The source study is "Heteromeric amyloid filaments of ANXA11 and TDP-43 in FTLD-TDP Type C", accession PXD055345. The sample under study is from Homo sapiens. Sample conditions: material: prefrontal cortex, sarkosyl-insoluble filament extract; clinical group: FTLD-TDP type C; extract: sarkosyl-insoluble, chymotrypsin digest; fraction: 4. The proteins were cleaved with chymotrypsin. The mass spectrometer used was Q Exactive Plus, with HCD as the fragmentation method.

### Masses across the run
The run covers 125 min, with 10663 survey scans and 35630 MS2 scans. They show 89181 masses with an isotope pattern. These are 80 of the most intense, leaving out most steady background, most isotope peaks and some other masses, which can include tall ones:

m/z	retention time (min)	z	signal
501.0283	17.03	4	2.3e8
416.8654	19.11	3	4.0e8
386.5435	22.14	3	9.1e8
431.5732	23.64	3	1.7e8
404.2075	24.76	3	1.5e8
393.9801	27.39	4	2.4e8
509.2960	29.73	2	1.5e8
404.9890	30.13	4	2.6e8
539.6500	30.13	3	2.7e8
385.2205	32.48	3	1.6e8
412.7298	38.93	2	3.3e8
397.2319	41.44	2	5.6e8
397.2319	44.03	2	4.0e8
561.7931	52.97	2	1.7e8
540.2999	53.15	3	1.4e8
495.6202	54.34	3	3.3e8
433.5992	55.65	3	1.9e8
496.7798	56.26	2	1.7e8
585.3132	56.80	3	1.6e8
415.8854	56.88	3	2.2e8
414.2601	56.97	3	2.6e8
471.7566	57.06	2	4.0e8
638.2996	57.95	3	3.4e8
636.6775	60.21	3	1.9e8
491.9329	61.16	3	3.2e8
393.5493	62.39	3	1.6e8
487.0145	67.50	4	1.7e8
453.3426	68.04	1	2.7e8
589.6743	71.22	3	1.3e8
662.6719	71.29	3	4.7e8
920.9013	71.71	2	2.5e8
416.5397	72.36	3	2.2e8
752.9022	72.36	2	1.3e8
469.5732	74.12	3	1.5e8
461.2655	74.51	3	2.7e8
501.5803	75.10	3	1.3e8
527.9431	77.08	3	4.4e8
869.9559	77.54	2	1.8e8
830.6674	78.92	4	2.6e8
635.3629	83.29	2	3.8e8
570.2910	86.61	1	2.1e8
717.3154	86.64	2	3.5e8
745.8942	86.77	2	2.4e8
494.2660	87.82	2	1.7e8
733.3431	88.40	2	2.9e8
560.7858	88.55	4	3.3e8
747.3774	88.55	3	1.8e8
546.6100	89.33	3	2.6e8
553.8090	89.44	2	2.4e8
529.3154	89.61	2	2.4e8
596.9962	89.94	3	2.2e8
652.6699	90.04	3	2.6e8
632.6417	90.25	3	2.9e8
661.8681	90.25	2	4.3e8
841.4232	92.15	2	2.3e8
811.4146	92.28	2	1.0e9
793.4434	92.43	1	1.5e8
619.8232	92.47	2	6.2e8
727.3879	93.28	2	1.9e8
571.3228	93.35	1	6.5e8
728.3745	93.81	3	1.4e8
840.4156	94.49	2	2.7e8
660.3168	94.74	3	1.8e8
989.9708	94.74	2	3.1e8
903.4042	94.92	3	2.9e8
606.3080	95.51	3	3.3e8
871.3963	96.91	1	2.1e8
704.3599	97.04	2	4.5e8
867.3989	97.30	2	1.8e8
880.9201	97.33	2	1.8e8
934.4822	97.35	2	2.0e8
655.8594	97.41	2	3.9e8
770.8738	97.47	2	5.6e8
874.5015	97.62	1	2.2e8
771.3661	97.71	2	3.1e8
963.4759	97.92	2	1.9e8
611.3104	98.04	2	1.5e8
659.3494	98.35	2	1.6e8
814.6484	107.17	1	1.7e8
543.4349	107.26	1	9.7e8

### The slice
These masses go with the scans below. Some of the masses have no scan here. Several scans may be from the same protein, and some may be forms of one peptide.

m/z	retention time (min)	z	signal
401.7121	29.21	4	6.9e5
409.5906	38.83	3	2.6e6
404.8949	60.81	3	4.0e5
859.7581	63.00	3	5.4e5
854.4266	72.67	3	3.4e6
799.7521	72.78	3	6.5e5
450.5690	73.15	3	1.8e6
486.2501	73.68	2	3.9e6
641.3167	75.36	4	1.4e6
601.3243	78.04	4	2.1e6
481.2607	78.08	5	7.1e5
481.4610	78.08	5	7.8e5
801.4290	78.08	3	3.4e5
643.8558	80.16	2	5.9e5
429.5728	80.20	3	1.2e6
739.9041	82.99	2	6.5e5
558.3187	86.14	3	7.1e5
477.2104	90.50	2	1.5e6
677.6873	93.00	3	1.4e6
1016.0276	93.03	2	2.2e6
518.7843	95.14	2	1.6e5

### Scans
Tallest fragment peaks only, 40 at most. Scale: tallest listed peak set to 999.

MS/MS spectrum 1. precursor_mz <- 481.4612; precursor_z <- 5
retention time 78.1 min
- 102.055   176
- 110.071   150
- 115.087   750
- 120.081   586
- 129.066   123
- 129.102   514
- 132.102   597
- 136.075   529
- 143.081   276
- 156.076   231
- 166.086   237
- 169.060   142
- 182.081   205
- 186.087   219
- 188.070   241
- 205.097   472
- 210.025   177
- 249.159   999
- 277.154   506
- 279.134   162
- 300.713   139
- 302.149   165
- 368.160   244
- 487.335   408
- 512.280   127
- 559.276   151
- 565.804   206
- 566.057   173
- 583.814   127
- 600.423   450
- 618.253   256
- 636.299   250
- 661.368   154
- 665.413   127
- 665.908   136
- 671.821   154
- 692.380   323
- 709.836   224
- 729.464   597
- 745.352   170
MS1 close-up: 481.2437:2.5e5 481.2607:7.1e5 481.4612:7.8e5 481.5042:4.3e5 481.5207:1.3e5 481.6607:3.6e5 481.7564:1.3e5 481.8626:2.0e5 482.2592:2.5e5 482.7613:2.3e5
Shortlist:
#1 AAGQSQVKERNEDFIEIARKL via the M+1 peak 85%
Source protein: Synaptojanin-1 (SYNJ1, O43426)
Assigned peaks:
102.055	imm E
115.087	a2
120.081	imm F
132.102	y1
143.081	b2
300.713	y5^2+
487.335	y4
600.423	y5
692.380	y17^3+
729.464	y6

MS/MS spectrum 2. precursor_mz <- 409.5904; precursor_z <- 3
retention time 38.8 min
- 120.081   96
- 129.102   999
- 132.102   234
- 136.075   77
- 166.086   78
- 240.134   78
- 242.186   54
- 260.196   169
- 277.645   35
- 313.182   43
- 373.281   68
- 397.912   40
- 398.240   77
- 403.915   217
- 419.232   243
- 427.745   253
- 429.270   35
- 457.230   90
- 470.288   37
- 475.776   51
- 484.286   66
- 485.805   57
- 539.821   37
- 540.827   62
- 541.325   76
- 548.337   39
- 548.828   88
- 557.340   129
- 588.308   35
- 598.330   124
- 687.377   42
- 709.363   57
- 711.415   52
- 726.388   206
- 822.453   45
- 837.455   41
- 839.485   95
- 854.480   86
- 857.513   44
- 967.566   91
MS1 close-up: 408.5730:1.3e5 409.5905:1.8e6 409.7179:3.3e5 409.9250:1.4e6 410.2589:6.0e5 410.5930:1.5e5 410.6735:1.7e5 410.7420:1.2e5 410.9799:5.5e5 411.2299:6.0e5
Shortlist:
#1 KQIVRNDIKL 99%
Source protein: Serrate RNA effector molecule homolog (SRRT, Q9BXP5)
Assigned peaks:
120.081	b2-H2O^2+
132.102	y1
240.134	b2-NH3
242.186	y2-H2O
260.196	y2
373.281	y3
403.915	prec-NH3^3+
419.232	b7-NH3^2+
427.745	b7^2+
475.776	b8-NH3^2+
484.286	b8^2+
485.805	y8^2+
539.821	b9-NH3^2+
540.827	y9-H2O^2+
541.325	y9-NH3^2+
548.337	b9^2+
837.455	b7-NH3
854.480	b7
857.513	y7
967.566	b8

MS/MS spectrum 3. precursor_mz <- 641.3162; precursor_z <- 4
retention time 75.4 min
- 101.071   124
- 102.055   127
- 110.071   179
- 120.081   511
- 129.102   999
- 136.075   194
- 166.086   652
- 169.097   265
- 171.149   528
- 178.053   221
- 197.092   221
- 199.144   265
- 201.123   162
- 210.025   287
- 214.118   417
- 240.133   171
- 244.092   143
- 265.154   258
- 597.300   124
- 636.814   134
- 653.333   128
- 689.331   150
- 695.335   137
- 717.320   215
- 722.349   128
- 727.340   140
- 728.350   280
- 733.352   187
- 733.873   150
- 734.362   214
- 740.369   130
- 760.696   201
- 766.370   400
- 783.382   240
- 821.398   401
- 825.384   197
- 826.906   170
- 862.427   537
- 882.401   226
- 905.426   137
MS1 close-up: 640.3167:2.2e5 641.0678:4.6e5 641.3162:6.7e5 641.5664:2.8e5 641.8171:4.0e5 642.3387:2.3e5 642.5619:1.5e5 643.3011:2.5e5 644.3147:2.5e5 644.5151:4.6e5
Shortlist:
#1 VNEEDHLRVISMEKGGN[+0.9840]MKEVF 80%
#2 VNEEDHLRVISMEKGGNMKEVF via the M+1 peak 5%
The 1 Da shift has two readings: isotope or deamidation.
Source protein: Creatine kinase M-type (CKM, P06732)
Assigned peaks for the leading candidate:
102.055	imm E
110.071	imm H
120.081	imm F
166.086	y1
197.092	b2-NH3
214.118	b2
265.154	y2
636.814	prec-H2O^4+
653.333	y5
727.340	y13-NH3^2+
825.384	y7
882.401	y8

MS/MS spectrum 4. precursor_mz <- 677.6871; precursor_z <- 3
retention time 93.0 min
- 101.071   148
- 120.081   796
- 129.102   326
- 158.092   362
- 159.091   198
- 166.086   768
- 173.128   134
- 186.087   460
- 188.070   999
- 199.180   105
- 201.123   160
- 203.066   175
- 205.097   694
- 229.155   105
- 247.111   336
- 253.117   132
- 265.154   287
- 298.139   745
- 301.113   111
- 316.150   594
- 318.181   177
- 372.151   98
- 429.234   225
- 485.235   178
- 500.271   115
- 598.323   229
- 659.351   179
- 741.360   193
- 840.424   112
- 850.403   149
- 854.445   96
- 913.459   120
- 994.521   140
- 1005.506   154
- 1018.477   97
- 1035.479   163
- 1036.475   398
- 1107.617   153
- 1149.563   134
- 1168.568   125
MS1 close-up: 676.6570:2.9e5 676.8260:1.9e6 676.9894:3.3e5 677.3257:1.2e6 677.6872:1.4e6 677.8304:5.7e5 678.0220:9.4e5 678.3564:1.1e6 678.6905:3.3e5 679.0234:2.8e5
Shortlist:
#1 DSLIAGDQLINQKNAGQVF 90%
Source protein: Synaptojanin-1 (SYNJ1, O43426)
Assigned peaks:
101.071	imm Q
120.081	imm F
166.086	y1
203.066	b2
265.154	y2
298.139	b3-H2O
301.113	GDQ internal
316.150	b3
372.151	AGDQ internal
429.234	b4
500.271	b5
913.459	b9
1005.506	y9

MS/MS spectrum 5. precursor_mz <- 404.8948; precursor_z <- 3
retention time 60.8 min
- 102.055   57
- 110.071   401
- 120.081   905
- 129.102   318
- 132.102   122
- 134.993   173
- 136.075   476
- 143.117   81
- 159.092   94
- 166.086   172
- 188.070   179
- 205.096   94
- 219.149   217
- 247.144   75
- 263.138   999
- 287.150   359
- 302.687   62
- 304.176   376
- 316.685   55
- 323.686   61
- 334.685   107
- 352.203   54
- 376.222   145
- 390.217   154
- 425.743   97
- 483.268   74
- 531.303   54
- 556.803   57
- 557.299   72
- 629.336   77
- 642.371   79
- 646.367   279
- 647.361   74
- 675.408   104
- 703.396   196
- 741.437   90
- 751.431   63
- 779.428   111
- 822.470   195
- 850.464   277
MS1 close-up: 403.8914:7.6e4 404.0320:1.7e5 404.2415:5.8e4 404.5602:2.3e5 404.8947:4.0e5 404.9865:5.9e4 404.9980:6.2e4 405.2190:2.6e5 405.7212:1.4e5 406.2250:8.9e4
Shortlist:
#1 VFIRPQHAPF via the M+1 peak 99%
Source protein: Synaptojanin-1 (SYNJ1, O43426)
Assigned peaks:
110.071	imm H
120.081	imm F
166.086	y1
219.149	a2
247.144	b2
263.138	y2
483.268	y8^2+
556.803	y9^2+
741.437	b6

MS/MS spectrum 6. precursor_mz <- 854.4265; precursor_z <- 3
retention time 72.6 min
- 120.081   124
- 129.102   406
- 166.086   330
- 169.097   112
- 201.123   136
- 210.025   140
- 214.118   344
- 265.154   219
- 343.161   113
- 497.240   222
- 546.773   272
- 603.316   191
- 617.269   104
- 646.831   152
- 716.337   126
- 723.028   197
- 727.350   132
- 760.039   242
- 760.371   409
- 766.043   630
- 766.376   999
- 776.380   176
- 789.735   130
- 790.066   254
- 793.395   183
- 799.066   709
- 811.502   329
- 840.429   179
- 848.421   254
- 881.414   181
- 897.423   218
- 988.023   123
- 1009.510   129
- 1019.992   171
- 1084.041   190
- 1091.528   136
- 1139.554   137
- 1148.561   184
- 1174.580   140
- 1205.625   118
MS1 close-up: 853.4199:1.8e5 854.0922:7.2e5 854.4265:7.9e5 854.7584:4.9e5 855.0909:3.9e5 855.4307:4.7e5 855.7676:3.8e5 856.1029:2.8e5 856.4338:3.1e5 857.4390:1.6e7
Shortlist:
#1 VNEEDHLRVISMEKGGNMKEVF 90%
Source protein: Creatine kinase M-type (CKM, P06732)
Assigned peaks:
120.081	imm F
166.086	y1
214.118	b2
265.154	y2
343.161	b3
497.240	b8^2+
546.773	b9^2+
603.316	b10^2+
646.831	b11^2+
776.380	y14-NH3^2+
848.421	prec-H2O^3+
881.414	y8
1009.510	y9
1174.580	y20^2+
1205.625	b10

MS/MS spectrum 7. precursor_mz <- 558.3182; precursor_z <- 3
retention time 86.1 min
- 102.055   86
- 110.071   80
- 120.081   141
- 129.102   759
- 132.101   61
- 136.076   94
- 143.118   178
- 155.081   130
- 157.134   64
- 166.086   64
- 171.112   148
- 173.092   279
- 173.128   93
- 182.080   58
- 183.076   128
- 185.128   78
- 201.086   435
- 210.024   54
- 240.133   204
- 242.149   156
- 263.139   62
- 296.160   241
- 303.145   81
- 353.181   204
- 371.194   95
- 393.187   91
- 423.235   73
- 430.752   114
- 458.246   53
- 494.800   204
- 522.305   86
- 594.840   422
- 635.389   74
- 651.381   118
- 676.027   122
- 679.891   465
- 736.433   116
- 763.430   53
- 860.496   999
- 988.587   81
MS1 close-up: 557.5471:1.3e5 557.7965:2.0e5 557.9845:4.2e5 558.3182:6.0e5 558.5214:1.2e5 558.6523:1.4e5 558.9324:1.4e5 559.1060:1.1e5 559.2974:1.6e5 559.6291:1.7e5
Shortlist:
#1 EALGLAEKPQLVTRF via the M+1 peak 99%
Source protein: Synaptojanin-1 (SYNJ1, O43426)
Assigned peaks:
102.055	a1
120.081	imm F
143.118	LG-CO internal
157.134	AL-CO internal
166.086	y1
171.112	LG internal
173.092	a2
183.076	b2-H2O
185.128	AL internal
201.086	b2
242.149	QL internal
296.160	b3-H2O
353.181	b4-H2O
371.194	b4
423.235	y3
430.752	y7^2+
494.800	y8^2+
522.305	y4
594.840	y10^2+
635.389	y5
651.381	y11^2+
679.891	y12^2+
736.433	y13^2+
860.496	y7
988.587	y8

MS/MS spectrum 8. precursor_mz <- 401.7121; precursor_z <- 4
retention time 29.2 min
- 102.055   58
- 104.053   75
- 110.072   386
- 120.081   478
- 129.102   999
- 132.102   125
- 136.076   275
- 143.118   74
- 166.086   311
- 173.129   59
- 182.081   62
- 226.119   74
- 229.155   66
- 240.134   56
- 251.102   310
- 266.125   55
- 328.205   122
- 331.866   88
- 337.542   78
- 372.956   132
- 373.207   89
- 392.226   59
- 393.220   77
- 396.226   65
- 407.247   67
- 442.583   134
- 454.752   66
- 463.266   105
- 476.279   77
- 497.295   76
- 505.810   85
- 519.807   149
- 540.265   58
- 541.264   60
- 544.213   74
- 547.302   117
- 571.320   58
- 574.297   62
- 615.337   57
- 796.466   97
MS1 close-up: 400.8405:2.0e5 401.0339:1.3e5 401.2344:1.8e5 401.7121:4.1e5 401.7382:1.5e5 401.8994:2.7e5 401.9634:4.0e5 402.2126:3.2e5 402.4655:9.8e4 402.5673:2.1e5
Shortlist:
#1 DYHQMVKGGKAEKL 60%
Source protein: Synaptojanin-1 (SYNJ1, O43426), if the peptide is right
Assigned peaks:
102.055	imm E
104.053	imm M
110.072	imm H
132.102	y1
136.076	imm Y
251.102	a2
372.956	y13^4+
373.207	y13^4+ M+1
407.247	y8-NH3^2+
442.583	y12^3+
544.213	b4

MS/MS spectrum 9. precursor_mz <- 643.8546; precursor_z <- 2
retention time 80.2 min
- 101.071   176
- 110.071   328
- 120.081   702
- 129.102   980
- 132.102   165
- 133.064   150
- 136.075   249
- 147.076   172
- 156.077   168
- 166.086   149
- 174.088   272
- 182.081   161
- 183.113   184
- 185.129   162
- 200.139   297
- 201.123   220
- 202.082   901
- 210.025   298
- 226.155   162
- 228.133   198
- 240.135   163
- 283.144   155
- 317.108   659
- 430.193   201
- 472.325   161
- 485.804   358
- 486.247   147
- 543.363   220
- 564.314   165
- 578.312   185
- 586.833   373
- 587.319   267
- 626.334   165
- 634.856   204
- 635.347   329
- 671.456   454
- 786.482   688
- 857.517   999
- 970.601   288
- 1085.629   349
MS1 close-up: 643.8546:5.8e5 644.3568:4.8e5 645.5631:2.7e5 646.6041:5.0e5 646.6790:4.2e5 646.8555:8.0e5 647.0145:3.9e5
Shortlist:
#1 NSDLADKARALL 99%
Source protein: Synaptojanin-1 (SYNJ1, O43426)
Assigned peaks:
132.102	y1
174.088	a2
185.129	LA internal
200.139	KA internal
202.082	b2
317.108	b3
430.193	b4
472.325	y4
485.804	y9^2+
486.247	b9^2+
543.363	y5
578.312	b11^2+
586.833	y11^2+
634.856	prec-H2O^2+
635.347	prec-NH3^2+
671.456	y6
786.482	y7
857.517	y8
970.601	y9
1085.629	y10

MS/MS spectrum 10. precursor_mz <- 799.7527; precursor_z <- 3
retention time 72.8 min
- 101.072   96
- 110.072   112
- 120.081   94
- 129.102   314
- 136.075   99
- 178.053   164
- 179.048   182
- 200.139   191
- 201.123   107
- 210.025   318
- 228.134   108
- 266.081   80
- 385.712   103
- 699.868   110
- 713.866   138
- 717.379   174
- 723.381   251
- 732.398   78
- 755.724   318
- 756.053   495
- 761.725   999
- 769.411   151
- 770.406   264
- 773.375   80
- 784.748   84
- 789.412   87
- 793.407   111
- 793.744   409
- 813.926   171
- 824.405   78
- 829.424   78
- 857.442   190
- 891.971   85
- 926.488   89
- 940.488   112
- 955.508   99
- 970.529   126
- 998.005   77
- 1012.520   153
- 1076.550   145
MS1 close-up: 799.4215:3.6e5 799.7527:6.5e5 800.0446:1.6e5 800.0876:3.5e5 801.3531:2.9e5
Shortlist:
#1 NLQNIRLREC[+57.0215]ELSPGVNRDL via the M+1 peak 90%
Source protein: Serrate RNA effector molecule homolog (SRRT, Q9BXP5)
Assigned peaks:
101.072	imm Q
200.139	a2
228.134	b2
385.712	y7^2+
713.866	b11^2+
770.406	y7
793.407	prec-H2O^3+
793.744	prec-NH3^3+
813.926	b13^2+
829.424	y14^2+
857.442	y8
940.488	b16^2+
955.508	y16-NH3^2+
970.529	y9
1012.520	y17-NH3^2+
1076.550	y18-NH3^2+

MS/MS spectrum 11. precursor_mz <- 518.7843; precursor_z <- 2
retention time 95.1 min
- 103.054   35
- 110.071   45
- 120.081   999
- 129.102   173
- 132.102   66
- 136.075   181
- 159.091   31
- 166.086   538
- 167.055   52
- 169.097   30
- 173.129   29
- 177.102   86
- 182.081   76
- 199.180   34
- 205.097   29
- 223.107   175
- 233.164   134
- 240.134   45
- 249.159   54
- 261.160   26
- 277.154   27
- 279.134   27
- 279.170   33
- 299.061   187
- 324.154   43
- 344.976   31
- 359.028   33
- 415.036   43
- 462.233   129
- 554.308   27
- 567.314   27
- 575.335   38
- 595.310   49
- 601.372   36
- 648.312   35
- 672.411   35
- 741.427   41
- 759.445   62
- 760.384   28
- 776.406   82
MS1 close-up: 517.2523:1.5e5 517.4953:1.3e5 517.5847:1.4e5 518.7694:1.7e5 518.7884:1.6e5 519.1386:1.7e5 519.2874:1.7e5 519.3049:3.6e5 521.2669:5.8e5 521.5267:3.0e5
Shortlist:
#1 FLKWPAAGF 99%
Source protein: Bifunctional polynucleotide phosphatase/kinase (PNKP, Q96T60)
Assigned peaks:
120.081	imm F
159.091	imm W
166.086	y1
169.097	PA internal
205.097	y2-H2O
223.107	y2
233.164	a2
240.134	PAA internal
261.160	b2
462.233	y5
575.335	b4
648.312	y6
776.406	y7

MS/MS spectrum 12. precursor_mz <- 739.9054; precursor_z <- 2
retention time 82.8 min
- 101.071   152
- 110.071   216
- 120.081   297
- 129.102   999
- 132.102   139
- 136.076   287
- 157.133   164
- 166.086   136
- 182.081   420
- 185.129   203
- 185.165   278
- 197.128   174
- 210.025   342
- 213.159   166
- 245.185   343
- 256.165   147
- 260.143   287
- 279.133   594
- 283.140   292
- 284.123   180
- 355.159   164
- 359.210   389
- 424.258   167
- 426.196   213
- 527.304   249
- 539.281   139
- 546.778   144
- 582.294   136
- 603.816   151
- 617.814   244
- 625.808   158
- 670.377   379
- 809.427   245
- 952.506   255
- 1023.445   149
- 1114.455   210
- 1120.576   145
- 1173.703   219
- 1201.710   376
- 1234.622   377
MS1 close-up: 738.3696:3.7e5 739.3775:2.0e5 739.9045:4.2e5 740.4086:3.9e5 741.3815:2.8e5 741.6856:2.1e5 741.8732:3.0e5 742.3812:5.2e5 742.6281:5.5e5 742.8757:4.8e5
Shortlist:
#1 MKVPAPGQPGEAALL 99%
Source protein: Carnosine synthase 1 (CARNS1, A5YM72)
Assigned peaks:
101.071	imm Q
132.102	y1
245.185	y2
256.165	AAL internal
260.143	b2
283.140	PGQ internal
284.123	PGE internal
355.159	PGEA internal
359.210	b3
426.196	PGEAA internal
527.304	b5
539.281	PGEAAL internal
546.778	b11^2+
582.294	b12^2+
617.814	b13^2+
670.377	y7
809.427	b8
952.506	y10
1234.622	b13

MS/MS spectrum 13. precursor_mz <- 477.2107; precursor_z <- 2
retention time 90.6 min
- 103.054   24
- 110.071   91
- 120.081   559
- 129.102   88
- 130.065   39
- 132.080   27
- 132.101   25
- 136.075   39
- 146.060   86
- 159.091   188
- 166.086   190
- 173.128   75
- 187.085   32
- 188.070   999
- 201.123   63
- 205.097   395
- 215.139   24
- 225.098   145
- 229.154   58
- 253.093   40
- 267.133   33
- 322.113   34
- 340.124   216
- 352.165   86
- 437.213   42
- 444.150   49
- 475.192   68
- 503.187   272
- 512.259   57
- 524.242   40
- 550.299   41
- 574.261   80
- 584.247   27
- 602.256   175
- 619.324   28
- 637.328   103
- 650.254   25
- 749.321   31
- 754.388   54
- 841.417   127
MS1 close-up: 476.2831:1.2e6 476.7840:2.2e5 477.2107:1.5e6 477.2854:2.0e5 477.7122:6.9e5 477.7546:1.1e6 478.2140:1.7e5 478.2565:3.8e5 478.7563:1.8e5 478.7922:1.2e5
Shortlist:
#1 SHDYVFW 99%
Source protein: Synaptojanin-1 (SYNJ1, O43426) (or a close relative)
Assigned peaks:
110.071	imm H
120.081	imm F
136.075	imm Y
159.091	imm W
187.085	y1-H2O
205.097	y1
225.098	b2
253.093	HD internal
322.113	b3-H2O
340.124	b3
352.165	y2
475.192	a4
503.187	b4
574.261	a5
584.247	b5-H2O
602.256	b5
749.321	b6

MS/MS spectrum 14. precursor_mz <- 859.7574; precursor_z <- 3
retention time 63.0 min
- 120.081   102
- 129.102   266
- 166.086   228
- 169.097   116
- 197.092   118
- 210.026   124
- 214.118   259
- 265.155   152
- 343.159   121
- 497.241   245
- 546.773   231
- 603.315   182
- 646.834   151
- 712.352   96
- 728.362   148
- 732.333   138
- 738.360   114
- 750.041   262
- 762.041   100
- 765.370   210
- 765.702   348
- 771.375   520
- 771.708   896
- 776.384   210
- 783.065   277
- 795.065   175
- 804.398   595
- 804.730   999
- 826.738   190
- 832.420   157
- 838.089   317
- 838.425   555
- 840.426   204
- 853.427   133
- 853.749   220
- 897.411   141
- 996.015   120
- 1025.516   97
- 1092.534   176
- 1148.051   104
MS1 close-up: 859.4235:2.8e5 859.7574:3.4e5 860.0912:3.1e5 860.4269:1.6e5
Relative to scan 6, this peptide measures about 15.99 Da heavier. The peaks in common include scan 6's b2, b3, b8^2+, b9^2+, b10^2+, b11^2+, y1 and y2. Moved by the same mass: scan 6's y8 to 897.411, y9 to 1025.516.
Shortlist:
#1 VNEEDHLRVISMEKGGNM[+15.9949]KEVF 90%
Source protein: Creatine kinase M-type (CKM, P06732)
Assigned peaks:
120.081	imm F
166.086	y1
197.092	b2-NH3
214.118	b2
265.155	y2
343.159	b3
497.241	b8^2+
546.773	b9^2+
603.315	b10^2+
646.834	b11^2+
712.352	b12^2+
765.370	y6-H2O
832.420	b14-NH3^2+
853.749	prec-H2O^3+
897.411	y8
996.015	y17^2+
1025.516	y9
1092.534	b9
1148.051	b20-H2O^2+

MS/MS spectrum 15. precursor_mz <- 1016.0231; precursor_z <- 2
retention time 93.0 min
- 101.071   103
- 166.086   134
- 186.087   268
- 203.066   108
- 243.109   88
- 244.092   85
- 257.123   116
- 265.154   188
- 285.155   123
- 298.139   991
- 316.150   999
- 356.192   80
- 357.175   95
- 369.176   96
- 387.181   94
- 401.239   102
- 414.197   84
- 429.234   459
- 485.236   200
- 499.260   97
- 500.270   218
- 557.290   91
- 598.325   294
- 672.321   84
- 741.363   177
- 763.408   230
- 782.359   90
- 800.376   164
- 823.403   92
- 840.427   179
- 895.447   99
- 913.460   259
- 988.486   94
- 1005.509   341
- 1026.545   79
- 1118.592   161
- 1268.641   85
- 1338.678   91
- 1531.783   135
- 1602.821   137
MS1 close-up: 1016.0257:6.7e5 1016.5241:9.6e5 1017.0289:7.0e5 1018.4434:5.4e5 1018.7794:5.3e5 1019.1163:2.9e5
Same neutral mass as scan 4, at another charge and at about the same time. The peaks in common include scan 4's b2, b3, b4, b5, b9, y1, y2 and y9.
Shortlist:
#1 DSLIAGDQLINQKNAGQVF 99%
Source protein: Synaptojanin-1 (SYNJ1, O43426)
Assigned peaks:
101.071	imm Q
166.086	y1
186.087	NA internal
203.066	b2
243.109	NQ internal
244.092	DQ internal
257.123	AGQ internal
265.154	y2
285.155	GQV internal
298.139	b3-H2O
316.150	b3
356.192	INQ internal
357.175	DQL internal
401.239	a4
414.197	GDQL internal
429.234	b4
500.270	b5
557.290	b6
672.321	b7
763.408	y7
782.359	b8-H2O
800.376	b8
895.447	b9-H2O
913.460	b9
988.486	y9-NH3
1005.509	y9
1026.545	b10
1118.592	y10
1268.641	b12
1531.783	y14
1602.821	y15

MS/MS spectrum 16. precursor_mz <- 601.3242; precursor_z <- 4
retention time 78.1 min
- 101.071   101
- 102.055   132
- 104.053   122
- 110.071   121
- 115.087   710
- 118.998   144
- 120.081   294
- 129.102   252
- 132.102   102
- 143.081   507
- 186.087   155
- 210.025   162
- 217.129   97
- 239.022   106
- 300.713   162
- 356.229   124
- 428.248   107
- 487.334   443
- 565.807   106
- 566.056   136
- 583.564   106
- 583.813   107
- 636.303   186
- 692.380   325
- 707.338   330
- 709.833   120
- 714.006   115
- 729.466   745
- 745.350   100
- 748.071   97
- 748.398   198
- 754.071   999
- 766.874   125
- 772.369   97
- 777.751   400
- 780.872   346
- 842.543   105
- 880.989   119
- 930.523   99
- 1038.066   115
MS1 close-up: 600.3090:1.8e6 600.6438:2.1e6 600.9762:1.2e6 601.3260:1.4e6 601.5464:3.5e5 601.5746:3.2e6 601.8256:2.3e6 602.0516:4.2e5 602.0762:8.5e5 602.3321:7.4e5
Shortlist:
#1 AAGQSQVKERNEDFIEIARKL 99%
Source protein: Synaptojanin-1 (SYNJ1, O43426)
Assigned peaks:
101.071	imm Q
102.055	imm E
115.087	a2
120.081	imm F
132.102	y1
143.081	b2
186.087	GQ internal
300.713	y5^2+
356.229	y6-H2O^2+
487.334	y4
565.807	y19^4+
566.056	y19^4+ M+1
583.564	y20^4+
583.813	y20^4+ M+1
692.380	y17^3+
707.338	b13^2+
729.466	y6
754.071	y19^3+
777.751	y20^3+
780.872	b14^2+
842.543	y7
880.989	y14^2+
930.523	y15^2+
1038.066	y17^2+

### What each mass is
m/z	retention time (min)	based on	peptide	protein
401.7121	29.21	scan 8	DYHQMVKGGKAEKL (uncertain)	SYNJ1, if the peptide is right
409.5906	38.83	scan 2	KQIVRNDIKL	SRRT
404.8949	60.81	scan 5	VFIRPQHAPF via the M+1 peak	SYNJ1
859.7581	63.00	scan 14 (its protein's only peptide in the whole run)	VNEEDHLRVISMEKGGNM[+15.9949]KEVF	CKM (rests on one peptide)
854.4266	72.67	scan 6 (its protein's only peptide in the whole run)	VNEEDHLRVISMEKGGNMKEVF	CKM (rests on one peptide)
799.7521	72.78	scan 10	NLQNIRLREC[+57.0215]ELSPGVNRDL via the M+1 peak	SRRT
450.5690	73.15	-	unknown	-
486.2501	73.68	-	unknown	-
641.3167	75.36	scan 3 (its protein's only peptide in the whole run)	VNEEDHLRVISMEKGGN[+0.9840]MKEVF (uncertain)	CKM (rests on one peptide)
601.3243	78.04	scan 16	AAGQSQVKERNEDFIEIARKL	SYNJ1
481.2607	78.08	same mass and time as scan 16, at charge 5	AAGQSQVKERNEDFIEIARKL	SYNJ1
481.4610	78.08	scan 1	AAGQSQVKERNEDFIEIARKL via the M+1 peak	SYNJ1
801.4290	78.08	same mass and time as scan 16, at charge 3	AAGQSQVKERNEDFIEIARKL	SYNJ1
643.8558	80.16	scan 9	NSDLADKARALL	SYNJ1
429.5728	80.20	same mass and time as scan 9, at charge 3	NSDLADKARALL	SYNJ1
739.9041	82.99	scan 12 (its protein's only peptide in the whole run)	MKVPAPGQPGEAALL	CARNS1 (rests on one peptide)
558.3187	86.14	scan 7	EALGLAEKPQLVTRF via the M+1 peak	SYNJ1
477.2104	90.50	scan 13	SHDYVFW	SYNJ1 (or a close relative)
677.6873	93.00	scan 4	DSLIAGDQLINQKNAGQVF	SYNJ1
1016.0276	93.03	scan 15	DSLIAGDQLINQKNAGQVF	SYNJ1
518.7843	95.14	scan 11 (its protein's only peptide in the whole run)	FLKWPAAGF	PNKP (rests on one peptide)

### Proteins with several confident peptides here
- Scans 1, 4, 5, 7, 9, 13, 15 and 16: 6 peptides of Synaptojanin-1 (SYNJ1, O43426). These scans cover residues 407-421, 486-497, 640-649, 691-711, 721-727 and 752-770 of its 1573 residues. 1 of the peptides could also come from a close relative. Scan 8 may belong here too.
- Scans 2 and 10: 2 peptides of Serrate RNA effector molecule homolog (SRRT, Q9BXP5). These scans cover residues 481-500 and 514-523 of its 876 residues.